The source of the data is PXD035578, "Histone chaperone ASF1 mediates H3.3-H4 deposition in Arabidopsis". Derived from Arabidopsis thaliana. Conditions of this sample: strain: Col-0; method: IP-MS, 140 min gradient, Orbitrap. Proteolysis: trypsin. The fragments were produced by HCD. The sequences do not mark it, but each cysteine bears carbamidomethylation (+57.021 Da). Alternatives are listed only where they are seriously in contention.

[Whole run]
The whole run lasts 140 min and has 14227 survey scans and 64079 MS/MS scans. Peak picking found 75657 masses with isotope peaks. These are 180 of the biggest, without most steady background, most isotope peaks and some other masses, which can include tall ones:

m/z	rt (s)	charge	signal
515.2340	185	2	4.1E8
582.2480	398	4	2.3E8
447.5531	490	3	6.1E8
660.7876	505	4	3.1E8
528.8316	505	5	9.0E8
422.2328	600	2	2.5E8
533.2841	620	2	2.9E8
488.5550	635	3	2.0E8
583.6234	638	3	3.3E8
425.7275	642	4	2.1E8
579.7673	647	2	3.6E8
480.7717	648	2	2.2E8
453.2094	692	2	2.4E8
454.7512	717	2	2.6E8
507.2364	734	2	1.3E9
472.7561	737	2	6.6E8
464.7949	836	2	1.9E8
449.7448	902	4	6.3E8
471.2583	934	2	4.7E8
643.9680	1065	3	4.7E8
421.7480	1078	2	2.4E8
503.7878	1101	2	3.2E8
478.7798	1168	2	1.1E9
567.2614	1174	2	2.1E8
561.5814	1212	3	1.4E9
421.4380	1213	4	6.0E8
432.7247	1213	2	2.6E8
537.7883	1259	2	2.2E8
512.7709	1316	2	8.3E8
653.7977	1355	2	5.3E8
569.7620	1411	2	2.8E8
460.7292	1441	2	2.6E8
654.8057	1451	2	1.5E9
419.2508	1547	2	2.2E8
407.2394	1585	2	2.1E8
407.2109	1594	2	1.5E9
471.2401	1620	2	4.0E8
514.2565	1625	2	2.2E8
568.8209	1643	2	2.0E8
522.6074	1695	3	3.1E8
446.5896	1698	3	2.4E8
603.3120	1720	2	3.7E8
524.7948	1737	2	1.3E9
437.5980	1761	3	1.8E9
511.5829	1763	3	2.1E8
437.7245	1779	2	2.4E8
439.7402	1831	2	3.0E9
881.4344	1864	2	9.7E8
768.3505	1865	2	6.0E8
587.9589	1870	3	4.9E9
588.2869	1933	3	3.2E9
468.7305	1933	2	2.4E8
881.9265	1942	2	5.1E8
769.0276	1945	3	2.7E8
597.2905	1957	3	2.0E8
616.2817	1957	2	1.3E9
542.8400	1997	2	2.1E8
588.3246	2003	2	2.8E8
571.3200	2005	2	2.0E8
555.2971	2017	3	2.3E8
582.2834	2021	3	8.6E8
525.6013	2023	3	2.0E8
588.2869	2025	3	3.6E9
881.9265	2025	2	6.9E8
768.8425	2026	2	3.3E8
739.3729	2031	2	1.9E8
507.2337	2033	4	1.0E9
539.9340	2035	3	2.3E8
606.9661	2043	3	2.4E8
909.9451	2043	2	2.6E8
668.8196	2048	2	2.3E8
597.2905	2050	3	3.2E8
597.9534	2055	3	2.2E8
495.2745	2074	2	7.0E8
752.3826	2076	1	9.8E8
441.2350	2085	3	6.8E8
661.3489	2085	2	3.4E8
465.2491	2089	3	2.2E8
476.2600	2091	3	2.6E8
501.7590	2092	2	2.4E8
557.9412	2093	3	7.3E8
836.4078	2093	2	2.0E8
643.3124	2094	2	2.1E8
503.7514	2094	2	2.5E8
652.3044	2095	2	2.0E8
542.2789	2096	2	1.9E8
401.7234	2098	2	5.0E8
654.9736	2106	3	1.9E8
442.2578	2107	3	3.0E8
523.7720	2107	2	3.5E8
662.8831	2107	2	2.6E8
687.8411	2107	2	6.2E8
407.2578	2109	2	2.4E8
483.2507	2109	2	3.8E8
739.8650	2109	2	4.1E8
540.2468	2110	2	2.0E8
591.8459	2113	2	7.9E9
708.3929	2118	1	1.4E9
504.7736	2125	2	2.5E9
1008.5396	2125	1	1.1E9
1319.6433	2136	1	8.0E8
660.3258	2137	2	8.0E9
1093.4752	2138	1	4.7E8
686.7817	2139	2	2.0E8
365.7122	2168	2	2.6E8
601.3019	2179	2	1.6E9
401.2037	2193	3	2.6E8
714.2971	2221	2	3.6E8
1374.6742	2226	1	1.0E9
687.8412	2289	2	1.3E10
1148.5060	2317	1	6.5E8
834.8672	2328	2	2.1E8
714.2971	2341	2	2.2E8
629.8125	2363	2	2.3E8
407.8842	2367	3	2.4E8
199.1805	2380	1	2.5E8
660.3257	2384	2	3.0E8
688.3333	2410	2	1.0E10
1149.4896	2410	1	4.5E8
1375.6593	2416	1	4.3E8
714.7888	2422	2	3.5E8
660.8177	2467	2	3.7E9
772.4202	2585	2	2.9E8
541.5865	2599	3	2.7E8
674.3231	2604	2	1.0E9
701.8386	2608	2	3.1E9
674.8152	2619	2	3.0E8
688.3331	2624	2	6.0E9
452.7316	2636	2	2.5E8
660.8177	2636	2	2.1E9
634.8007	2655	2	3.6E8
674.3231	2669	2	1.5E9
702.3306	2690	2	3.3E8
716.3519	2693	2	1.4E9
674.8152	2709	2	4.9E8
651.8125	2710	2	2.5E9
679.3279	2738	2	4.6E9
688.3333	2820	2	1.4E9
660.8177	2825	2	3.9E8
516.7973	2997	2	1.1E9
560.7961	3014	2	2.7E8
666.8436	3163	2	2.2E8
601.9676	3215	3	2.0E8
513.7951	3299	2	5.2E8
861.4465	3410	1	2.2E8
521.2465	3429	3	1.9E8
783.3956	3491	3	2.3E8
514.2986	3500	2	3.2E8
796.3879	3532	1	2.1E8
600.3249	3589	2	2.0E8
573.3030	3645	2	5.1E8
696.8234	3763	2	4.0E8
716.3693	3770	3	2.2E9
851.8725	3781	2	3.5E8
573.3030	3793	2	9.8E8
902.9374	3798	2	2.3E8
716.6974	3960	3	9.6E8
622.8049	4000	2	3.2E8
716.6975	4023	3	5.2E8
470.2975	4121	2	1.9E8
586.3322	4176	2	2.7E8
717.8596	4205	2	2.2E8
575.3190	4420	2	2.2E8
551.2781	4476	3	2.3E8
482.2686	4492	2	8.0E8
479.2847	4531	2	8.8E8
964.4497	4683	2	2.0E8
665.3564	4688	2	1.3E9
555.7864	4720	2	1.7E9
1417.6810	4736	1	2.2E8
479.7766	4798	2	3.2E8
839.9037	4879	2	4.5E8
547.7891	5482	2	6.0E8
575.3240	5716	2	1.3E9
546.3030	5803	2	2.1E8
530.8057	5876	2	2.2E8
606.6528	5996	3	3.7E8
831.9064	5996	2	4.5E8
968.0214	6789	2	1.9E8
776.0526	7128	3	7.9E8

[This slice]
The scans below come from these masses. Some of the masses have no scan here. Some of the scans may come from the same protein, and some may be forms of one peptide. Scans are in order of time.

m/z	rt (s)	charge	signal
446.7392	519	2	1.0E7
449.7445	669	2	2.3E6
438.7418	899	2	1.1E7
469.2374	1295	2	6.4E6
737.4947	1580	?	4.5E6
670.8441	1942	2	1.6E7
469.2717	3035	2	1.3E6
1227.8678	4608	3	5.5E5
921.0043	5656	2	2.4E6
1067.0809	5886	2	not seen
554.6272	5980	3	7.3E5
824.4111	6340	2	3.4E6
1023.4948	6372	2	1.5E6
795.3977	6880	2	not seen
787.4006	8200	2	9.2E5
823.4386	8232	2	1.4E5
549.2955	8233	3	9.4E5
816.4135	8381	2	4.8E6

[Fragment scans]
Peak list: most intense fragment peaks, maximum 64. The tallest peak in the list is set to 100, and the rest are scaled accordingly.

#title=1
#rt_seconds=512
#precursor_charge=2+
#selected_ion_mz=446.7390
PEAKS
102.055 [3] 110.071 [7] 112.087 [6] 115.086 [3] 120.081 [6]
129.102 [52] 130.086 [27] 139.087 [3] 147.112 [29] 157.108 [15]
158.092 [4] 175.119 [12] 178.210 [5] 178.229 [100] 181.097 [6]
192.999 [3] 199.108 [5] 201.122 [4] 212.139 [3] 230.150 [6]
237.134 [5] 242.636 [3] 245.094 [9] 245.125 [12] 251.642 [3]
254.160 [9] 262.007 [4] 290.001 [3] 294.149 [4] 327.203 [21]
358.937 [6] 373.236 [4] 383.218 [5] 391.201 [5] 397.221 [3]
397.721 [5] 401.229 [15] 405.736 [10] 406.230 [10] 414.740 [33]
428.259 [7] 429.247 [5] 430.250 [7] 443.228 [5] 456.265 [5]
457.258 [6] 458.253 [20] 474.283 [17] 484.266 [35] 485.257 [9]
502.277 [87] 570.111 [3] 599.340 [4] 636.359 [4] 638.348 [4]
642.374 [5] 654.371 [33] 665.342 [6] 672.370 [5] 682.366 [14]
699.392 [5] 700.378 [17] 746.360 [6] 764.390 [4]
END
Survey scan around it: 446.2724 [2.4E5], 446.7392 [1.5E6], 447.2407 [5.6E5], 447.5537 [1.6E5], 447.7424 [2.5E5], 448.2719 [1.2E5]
Labelled peaks:
* 112.087 = imm. R-NH3
* 120.081 = imm. F
* 129.102 = y1-H2O
* 130.086 = y1-NH3
* 147.112 = y1
* 230.150 = y2-CH4SO
* 237.134 = b2-NH3
* 242.636 = b4-H2O(2+)
* 251.642 = b4(2+)
* 254.160 = b2
* 294.149 = y2
* 327.203 = y3-CH4SO
* 373.236 = a3
* 383.218 = b3-H2O
* 391.201 = y3
* 401.229 = b3
* 414.740 = precursor-CH4SO(2+)
* 443.228 = internal PFTP
* 474.283 = a4
* 484.266 = b4-H2O
* 485.257 = b4-NH3
* 502.277 = b4
* 672.370 = y6-CH4SO
* 682.366 = b6-CH4SO
* 746.360 = b6
Possible sequences:
1. RPFTPM(ox)K (0.99)

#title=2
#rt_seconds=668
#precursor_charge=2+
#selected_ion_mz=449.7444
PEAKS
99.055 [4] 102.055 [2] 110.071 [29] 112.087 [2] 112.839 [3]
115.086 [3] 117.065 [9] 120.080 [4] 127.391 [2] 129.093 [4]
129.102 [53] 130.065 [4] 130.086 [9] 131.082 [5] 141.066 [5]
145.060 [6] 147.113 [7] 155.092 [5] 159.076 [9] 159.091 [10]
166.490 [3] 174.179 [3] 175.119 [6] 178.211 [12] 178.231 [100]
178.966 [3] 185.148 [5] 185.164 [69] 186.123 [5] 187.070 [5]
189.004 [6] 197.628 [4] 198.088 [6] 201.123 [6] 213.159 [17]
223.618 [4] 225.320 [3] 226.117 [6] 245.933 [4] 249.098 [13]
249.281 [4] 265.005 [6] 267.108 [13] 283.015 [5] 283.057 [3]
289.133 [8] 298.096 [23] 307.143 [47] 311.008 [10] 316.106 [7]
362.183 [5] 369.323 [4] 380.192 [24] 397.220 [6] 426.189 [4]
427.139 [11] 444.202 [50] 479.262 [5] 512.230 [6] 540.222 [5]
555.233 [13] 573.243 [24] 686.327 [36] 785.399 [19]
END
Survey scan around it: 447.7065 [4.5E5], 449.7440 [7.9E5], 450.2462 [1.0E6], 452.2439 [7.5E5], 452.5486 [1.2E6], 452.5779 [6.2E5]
Labelled peaks:
* 102.055 = imm. E
* 110.071 = imm. H
* 129.102 = y1-H2O
* 130.086 = y1-NH3
* 147.113 = y1
* 185.164 = a2
* 213.159 = b2
* 249.098 = internal EH-H2O
* 267.108 = internal EH
* 289.133 = y2-H2O
* 298.096 = internal HC
* 307.143 = y2
* 362.183 = internal IEH-H2O
* 380.192 = internal IEH
* 426.189 = y3-H2O
* 427.139 = internal EHC
* 444.202 = y3
* 479.262 = internal VIEH
* 540.222 = internal IEHC
* 555.233 = y4-H2O
* 573.243 = y4
* 686.327 = y5
* 785.399 = y6
Possible sequences:
1. IVIEHCK (0.99)

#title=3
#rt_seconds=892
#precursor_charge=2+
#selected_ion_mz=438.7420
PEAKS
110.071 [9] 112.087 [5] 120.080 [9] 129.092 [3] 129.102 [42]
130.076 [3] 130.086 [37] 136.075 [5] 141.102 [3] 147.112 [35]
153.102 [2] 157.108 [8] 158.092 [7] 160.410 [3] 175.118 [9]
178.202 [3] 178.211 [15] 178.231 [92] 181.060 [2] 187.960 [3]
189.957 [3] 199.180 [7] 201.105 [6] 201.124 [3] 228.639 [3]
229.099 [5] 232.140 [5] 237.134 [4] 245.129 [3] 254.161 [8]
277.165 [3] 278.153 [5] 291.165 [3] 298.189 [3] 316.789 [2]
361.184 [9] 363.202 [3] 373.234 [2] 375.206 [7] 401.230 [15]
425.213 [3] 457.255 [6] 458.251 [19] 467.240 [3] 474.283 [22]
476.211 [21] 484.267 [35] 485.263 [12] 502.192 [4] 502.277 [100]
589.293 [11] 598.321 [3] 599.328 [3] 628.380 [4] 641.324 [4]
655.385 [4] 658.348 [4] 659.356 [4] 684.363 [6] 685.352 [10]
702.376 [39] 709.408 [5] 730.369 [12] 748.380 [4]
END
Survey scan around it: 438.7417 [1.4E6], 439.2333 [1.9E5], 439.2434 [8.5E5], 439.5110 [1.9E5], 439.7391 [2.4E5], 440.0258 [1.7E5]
Against scan 1, the neutral mass is about 15.99 Da lighter. Shared peaks include scan 1's b2, b3, b4 and y1. Shifted by that mass: scan 1's b6 to 730.369, y2 to 278.153, y3 to 375.206.
Labelled peaks:
* 112.087 = imm. R-NH3
* 120.080 = imm. F
* 129.102 = y1-H2O
* 130.086 = y1-NH3
* 147.112 = y1
* 201.105 = internal PM-CO
* 229.099 = internal PM
* 237.134 = b2-NH3
* 245.129 = internal PF
* 254.161 = b2
* 278.153 = y2
* 291.165 = b5-H2O(2+)
* 373.234 = a3
* 375.206 = y3
* 401.230 = b3
* 474.283 = a4
* 484.267 = b4-H2O
* 502.277 = b4
* 599.328 = b5
* 702.376 = a6
* 730.369 = b6
Possible sequences:
1. RPFTPMK (0.98)

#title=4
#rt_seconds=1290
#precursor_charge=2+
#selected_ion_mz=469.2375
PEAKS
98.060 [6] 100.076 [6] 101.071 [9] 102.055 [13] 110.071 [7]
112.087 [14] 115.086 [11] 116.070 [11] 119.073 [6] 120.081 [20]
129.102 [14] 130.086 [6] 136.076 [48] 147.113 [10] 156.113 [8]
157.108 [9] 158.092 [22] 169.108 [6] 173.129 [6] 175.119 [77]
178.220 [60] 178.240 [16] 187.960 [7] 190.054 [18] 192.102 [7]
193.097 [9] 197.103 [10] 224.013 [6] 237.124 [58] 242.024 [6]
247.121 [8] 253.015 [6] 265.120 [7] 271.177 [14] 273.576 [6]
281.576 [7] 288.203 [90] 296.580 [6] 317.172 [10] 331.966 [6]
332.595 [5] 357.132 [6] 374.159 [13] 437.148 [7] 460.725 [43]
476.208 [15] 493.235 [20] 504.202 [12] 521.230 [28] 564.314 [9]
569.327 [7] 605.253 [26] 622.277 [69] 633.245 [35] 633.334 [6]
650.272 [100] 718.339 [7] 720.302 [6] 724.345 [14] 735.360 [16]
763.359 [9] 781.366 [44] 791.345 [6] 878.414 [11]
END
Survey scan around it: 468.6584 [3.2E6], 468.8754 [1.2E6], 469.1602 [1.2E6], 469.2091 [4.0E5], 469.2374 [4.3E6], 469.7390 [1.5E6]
Labelled peaks:
* 102.055 = imm. E
* 112.087 = imm. R-NH3
* 120.081 = imm. F
* 157.108 = y1-H2O
* 158.092 = y1-NH3
* 175.119 = y1
* 197.103 = b2-NH3
* 271.177 = y2-NH3
* 288.203 = y2
* 357.132 = b3-NH3
* 374.159 = b3
* 437.148 = internal CFE
* 460.725 = precursor-NH3(2+)
* 493.235 = a4
* 504.202 = b4-NH3
* 521.230 = b4
* 564.314 = y4
* 622.277 = a5
* 633.245 = b5-NH3
* 650.272 = b5
* 724.345 = y5
* 735.360 = a6
* 763.359 = b6
* 781.366 = y6
Possible sequences:
1. RGCFEIR (0.99)

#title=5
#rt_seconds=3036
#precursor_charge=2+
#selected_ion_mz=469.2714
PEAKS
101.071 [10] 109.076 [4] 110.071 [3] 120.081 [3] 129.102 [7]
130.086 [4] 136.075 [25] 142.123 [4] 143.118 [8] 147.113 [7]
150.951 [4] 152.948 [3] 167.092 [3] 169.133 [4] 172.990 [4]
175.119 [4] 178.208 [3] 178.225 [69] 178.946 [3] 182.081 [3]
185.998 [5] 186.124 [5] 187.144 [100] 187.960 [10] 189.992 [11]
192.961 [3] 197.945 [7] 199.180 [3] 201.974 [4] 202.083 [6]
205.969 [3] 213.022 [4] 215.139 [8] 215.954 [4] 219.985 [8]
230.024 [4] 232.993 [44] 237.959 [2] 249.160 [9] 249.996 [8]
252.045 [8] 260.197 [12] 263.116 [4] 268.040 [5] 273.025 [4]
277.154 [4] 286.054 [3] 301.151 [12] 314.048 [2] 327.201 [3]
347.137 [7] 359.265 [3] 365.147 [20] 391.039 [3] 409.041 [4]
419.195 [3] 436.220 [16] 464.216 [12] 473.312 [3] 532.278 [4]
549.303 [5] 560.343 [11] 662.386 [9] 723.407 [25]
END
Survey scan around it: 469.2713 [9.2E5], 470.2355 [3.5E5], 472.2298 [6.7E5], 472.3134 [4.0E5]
Labelled peaks:
* 129.102 = y1-H2O
* 130.086 = y1-NH3
* 136.075 = imm. Y
* 147.113 = y1
* 187.144 = a2
* 215.139 = b2
* 260.197 = y2
* 301.151 = internal SNV
* 327.201 = internal NVL
* 347.137 = internal YSN-H2O
* 359.265 = y3
* 365.147 = internal YSN
* 464.216 = internal YSNV
* 473.312 = y4
* 560.343 = y5
* 723.407 = y6
Possible sequences:
1. TLYSNVLK (0.99)

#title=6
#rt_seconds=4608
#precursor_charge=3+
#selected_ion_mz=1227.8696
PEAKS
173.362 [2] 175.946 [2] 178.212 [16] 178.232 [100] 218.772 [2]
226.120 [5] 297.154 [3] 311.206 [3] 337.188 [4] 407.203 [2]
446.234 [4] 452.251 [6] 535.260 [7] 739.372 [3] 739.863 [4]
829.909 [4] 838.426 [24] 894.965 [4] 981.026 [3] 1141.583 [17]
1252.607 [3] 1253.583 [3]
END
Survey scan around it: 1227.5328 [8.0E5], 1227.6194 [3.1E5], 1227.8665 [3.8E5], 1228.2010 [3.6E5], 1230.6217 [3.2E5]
Labelled peaks: -
Possible sequences: not identified

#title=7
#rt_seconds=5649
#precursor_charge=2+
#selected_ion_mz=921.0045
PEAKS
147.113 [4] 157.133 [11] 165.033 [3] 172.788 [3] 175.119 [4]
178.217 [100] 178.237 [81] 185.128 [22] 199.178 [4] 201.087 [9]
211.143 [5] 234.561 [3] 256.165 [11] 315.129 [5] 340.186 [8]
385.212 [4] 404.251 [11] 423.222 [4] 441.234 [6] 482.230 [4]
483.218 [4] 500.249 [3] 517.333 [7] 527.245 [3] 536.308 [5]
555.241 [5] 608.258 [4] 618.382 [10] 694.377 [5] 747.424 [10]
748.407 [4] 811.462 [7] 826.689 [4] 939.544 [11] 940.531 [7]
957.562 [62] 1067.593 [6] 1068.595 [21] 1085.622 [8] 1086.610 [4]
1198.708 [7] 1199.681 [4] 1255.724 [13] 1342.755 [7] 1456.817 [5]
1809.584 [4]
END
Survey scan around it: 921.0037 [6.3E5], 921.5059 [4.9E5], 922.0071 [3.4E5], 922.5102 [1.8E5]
Labelled peaks:
* 147.113 = y1
* 157.133 = a2
* 185.128 = b2
* 201.087 = internal AE
* 211.143 = internal PI
* 256.165 = b3
* 315.129 = internal AEN
* 340.186 = internal PIE
* 385.212 = b4
* 404.251 = y4
* 441.234 = internal PIET
* 482.230 = b5-NH3
* 517.333 = y5
* 618.382 = y6
* 747.424 = y7
* 939.544 = y9-H2O
* 940.531 = y9-NH3
* 957.562 = y9
* 1068.595 = y10-NH3
* 1085.622 = y10
* 1198.708 = y11
* 1255.724 = y12
* 1342.755 = y13
* 1456.817 = y14
Possible sequences:
1. ALAENSGLQPIETLSAVK (0.99)

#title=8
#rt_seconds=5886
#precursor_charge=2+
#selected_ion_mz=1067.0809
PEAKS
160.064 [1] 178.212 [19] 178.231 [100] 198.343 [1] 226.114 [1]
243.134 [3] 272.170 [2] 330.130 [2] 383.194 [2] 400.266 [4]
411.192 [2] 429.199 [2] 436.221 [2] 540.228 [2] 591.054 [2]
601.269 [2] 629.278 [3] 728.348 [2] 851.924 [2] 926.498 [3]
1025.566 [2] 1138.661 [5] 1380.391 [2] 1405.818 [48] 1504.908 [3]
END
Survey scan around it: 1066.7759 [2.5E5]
Labelled peaks:
* 272.170 = y2
* 330.130 = internal EEA
* 400.266 = y3
* 411.192 = b4-H2O
* 429.199 = b4
* 540.228 = b5-H2O
* 629.278 = b6
* 728.348 = b7
* 926.498 = y8
* 1025.566 = y9
* 1138.661 = y10
* 1405.818 = y13
* 1504.908 = y14
Possible sequences:
1. EGLEEAVPGIIVTVNPDKPR (0.90)

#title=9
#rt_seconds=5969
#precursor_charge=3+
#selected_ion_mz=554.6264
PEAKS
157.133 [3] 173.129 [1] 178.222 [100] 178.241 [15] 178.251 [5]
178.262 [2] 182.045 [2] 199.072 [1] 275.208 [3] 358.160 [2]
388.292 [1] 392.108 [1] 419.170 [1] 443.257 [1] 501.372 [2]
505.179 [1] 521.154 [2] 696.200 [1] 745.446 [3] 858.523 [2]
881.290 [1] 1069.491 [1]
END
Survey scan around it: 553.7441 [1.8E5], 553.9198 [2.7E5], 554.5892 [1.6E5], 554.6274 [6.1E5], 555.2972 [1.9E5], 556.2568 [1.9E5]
Labelled peaks:
* 157.133 = a2
* 275.208 = y2
* 388.292 = y3
* 501.372 = y4
* 745.446 = y6
* 858.523 = y7
Possible sequences:
1. ALDM(ox)EEVIEDIIKK (0.90)

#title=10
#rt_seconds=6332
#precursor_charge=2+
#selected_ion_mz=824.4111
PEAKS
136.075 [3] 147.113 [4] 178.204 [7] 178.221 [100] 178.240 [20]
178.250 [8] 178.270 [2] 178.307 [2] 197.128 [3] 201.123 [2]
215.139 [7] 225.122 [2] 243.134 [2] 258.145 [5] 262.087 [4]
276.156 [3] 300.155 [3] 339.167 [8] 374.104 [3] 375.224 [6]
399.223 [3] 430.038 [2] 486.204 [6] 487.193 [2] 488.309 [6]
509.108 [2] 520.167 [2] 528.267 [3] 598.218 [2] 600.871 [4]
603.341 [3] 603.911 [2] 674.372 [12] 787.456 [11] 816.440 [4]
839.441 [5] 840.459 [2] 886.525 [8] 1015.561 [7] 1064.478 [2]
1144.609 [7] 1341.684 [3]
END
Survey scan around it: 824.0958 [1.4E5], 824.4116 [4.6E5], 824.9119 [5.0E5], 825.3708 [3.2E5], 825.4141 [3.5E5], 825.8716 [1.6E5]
Labelled peaks:
* 147.113 = y1
* 215.139 = a2
* 225.122 = b2-H2O
* 243.134 = b2
* 258.145 = y2-H2O
* 276.156 = y2
* 300.155 = internal IAD
* 339.167 = b3-H2O
* 375.224 = y3
* 399.223 = internal VIAD
* 486.204 = b4-H2O
* 488.309 = y4
* 520.167 = internal NM(ox)EE
* 603.341 = y5
* 674.372 = y6
* 787.456 = y7
* 886.525 = y8
* 1015.561 = y9
* 1144.609 = y10
* 1341.684 = y12-CH4SO
Possible sequences:
1. ELNM(ox)EEVIADIVEK (0.99)

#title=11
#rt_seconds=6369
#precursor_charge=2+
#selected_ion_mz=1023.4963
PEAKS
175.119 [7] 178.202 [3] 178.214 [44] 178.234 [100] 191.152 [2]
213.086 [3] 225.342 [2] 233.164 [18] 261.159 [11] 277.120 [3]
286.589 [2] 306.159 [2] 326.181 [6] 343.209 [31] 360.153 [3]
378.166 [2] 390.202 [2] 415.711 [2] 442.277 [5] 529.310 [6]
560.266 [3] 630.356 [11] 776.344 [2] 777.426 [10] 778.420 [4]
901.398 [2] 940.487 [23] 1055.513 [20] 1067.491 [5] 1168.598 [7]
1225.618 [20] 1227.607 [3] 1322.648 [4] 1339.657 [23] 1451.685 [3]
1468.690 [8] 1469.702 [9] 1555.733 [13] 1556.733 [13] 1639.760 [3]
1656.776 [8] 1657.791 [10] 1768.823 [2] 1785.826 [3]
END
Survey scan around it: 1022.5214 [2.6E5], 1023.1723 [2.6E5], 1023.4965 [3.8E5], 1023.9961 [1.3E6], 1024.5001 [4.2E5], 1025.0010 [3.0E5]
Labelled peaks: -
Possible sequences: none found

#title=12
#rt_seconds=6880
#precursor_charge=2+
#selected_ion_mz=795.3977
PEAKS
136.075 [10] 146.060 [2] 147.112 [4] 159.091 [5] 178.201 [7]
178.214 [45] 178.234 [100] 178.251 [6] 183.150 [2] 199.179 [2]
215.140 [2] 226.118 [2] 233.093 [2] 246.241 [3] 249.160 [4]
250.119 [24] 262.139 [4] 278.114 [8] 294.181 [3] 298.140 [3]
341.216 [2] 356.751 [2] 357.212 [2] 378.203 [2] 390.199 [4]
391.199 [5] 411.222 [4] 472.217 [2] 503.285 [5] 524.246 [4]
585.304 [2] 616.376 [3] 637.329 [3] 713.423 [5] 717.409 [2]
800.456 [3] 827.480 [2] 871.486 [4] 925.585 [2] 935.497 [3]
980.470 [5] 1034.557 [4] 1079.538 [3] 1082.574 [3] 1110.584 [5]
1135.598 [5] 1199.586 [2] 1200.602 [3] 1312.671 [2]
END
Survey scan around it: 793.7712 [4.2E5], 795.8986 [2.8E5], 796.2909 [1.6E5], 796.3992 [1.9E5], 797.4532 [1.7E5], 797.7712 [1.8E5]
Labelled peaks:
* 136.075 = imm. Y
* 147.112 = y1
* 250.119 = a2
* 262.139 = y2
* 278.114 = b2
* 378.203 = internal YIT
* 390.199 = y3
* 391.199 = b3
* 503.285 = y4
* 616.376 = y5
* 717.409 = y6
* 800.456 = y7-CH4SO
* 871.486 = y8-CH4SO
* 935.497 = y8
* 1034.557 = y9-CH4SO
* 1135.598 = y10-CH4SO
* 1199.586 = y10
* 1200.602 = b10
* 1312.671 = y11
Possible sequences:
1. NYITYAM(ox)TLLQDK (0.99)

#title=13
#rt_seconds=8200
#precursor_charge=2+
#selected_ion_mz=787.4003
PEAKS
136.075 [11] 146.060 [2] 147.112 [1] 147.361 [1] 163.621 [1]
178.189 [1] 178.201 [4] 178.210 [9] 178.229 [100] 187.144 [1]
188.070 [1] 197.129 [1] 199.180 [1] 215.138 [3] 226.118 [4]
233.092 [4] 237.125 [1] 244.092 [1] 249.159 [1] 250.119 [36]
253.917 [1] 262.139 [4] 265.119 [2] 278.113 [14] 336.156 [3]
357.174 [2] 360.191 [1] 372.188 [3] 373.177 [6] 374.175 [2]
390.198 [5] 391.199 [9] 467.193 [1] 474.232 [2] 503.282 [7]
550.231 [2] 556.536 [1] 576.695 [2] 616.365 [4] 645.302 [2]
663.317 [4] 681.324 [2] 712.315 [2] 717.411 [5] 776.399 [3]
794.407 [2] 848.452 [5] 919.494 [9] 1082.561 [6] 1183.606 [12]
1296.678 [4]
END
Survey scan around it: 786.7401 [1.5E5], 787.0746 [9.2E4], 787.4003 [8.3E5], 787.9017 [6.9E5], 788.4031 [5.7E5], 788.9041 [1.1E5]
Compared with scan 12, this peptide measures about 15.99 Da lighter. Shared peaks include that scan's b2, b3, y1, y2, y3, y4, y5 and y6. Shifted by that mass: that scan's y8 to 919.494, y10 to 1183.606, y11 to 1296.678.
Labelled peaks:
* 136.075 = imm. Y
* 147.112 = y1
* 187.144 = internal IT-CO
* 197.129 = internal IT-H2O
* 215.138 = internal IT
* 237.125 = internal TY-CO
* 244.092 = internal QD
* 250.119 = a2
* 262.139 = y2
* 265.119 = internal TY
* 278.113 = b2
* 336.156 = internal TYA
* 357.174 = internal LQD
* 372.188 = y3-H2O
* 373.177 = y3-NH3
* 374.175 = b3-NH3
* 390.198 = y3
* 391.199 = b3
* 467.193 = internal TYAM
* 474.232 = b4-H2O
* 503.282 = y4
* 616.365 = y5
* 717.411 = y6
* 848.452 = y7
* 919.494 = y8
* 1082.561 = y9
* 1183.606 = y10
* 1296.678 = y11
Possible sequences:
1. NYITYAMTLLQDK (0.99)

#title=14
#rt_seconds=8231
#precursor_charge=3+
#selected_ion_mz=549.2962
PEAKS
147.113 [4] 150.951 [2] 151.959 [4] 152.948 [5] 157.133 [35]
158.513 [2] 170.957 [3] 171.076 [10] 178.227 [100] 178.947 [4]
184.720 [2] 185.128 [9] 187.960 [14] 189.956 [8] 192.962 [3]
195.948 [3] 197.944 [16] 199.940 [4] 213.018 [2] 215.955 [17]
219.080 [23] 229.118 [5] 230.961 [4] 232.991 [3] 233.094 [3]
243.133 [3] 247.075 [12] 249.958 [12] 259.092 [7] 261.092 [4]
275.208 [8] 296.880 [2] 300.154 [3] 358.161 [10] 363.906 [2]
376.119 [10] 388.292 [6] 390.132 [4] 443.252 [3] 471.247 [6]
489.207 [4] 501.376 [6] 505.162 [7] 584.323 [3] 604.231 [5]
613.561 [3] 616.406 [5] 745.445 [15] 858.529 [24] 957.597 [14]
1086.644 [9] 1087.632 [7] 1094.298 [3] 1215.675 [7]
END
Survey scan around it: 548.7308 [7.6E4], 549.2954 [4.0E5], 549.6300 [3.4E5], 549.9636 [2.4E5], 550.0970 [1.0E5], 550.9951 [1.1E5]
Compared with scan 9, the neutral mass is about 15.99 Da lighter. Shared peaks include scan 9's y2, y3, y4, y6 and y7.
Labelled peaks:
* 147.113 = y1
* 157.133 = a2
* 185.128 = b2
* 275.208 = y2
* 300.154 = b3
* 358.161 = internal EEV
* 376.119 = internal DME
* 388.292 = y3
* 390.132 = internal MEE
* 471.247 = internal EEVI
* 501.376 = y4
* 505.162 = internal DMEE
* 616.406 = y5
* 745.445 = y6
* 858.529 = y7
* 957.597 = y8
* 1086.644 = y9
* 1215.675 = y10
Possible sequences:
1. ALDMEEVIEDIIKK (0.99)

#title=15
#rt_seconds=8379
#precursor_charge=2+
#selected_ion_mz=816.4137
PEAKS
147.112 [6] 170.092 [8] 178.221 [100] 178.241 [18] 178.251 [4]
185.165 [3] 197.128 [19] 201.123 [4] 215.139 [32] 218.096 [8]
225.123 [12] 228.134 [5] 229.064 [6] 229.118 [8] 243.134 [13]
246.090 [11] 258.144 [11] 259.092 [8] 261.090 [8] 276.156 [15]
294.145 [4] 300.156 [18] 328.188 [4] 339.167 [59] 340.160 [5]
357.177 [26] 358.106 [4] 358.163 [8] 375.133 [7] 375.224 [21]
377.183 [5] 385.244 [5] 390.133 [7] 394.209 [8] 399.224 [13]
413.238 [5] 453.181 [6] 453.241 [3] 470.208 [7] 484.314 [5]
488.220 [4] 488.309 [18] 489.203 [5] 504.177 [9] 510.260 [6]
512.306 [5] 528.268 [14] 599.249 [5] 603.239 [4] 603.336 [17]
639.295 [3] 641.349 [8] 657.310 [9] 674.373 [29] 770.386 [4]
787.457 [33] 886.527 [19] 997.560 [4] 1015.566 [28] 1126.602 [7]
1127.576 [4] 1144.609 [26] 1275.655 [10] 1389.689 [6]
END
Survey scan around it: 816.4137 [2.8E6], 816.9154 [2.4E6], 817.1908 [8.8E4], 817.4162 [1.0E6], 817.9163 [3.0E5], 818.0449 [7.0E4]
Relative to scan 10, this peptide measures about 15.99 Da lighter. The peaks in common include scan 10's y3, y4, y5, y6, y7, y8, y9 and y10.
Labelled peaks:
* 147.112 = y1
* 201.123 = internal EV-CO
* 215.139 = a2
* 218.096 = internal NM-CO
* 225.123 = b2-H2O
* 228.134 = internal LN
* 229.118 = internal EV
* 243.134 = b2
* 246.090 = internal NM
* 258.144 = y2-H2O
* 259.092 = internal EE
* 261.090 = internal ME
* 276.156 = y2
* 300.156 = internal IAD
* 328.188 = internal DIV
* 339.167 = b3-H2O
* 357.177 = b3
* 358.163 = internal EEV
* 375.133 = internal NME
* 375.224 = y3
* 390.133 = internal MEE
* 399.224 = internal VIAD
* 413.238 = internal EVIA
* 470.208 = b4-H2O
* 488.220 = b4
* 488.309 = y4
* 489.203 = internal MEEV
* 504.177 = internal NMEE
* 599.249 = b5-H2O
* 603.336 = y5
* 674.373 = y6
* 787.457 = y7
* 886.527 = y8
* 997.560 = y9-H2O
* 1015.566 = y9
* 1126.602 = y10-H2O
* 1127.576 = y10-NH3
* 1144.609 = y10
* 1275.655 = y11
* 1389.689 = y12
Possible sequences:
1. ELNMEEVIADIVEK (0.99)

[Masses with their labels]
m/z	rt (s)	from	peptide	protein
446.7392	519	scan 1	RPFTPM(ox)K	Selenoprotein H (A0A178VR88)
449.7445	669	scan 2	IVIEHCK	Selenoprotein H (A0A178VR88)
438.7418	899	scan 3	RPFTPMK	Selenoprotein H (A0A178VR88)
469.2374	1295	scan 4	RGCFEIR	Selenoprotein H (A0A178VR88)
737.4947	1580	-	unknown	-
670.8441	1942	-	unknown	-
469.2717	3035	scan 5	TLYSNVLK	Nucleic acid-binding, OB-fold-like protein (Q93VB0)
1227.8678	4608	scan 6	unknown	-
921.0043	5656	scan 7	ALAENSGLQPIETLSAVK	CCT5
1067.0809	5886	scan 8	EGLEEAVPGIIVTVNPDKPR	Selenoprotein H (A0A178VR88)
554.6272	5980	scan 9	ALDM(ox)EEVIEDIIKK	a variant or close relative of Selenoprotein H (A0A178VR88)
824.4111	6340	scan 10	ELNM(ox)EEVIADIVEK	Selenoprotein H (A0A178VR88)
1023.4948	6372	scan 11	unknown	-
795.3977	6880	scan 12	NYITYAM(ox)TLLQDK	DNA/RNA-binding protein Alba-like domain-containing protein (A0A654EPD5)
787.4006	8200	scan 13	NYITYAMTLLQDK	DNA/RNA-binding protein Alba-like domain-containing protein (A0A654EPD5)
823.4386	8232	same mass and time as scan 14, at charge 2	ALDMEEVIEDIIKK	a variant or close relative of Selenoprotein H (A0A178VR88)
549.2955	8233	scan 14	ALDMEEVIEDIIKK	a variant or close relative of Selenoprotein H (A0A178VR88)
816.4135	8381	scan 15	ELNMEEVIADIVEK	Selenoprotein H (A0A178VR88)

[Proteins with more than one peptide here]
- Scans 1, 2, 3, 4, 8, 9, 10, 14 and 15: 6 peptides of Selenoprotein H (AXX17_At2g20090, A0A178VR88) or of its close relatives.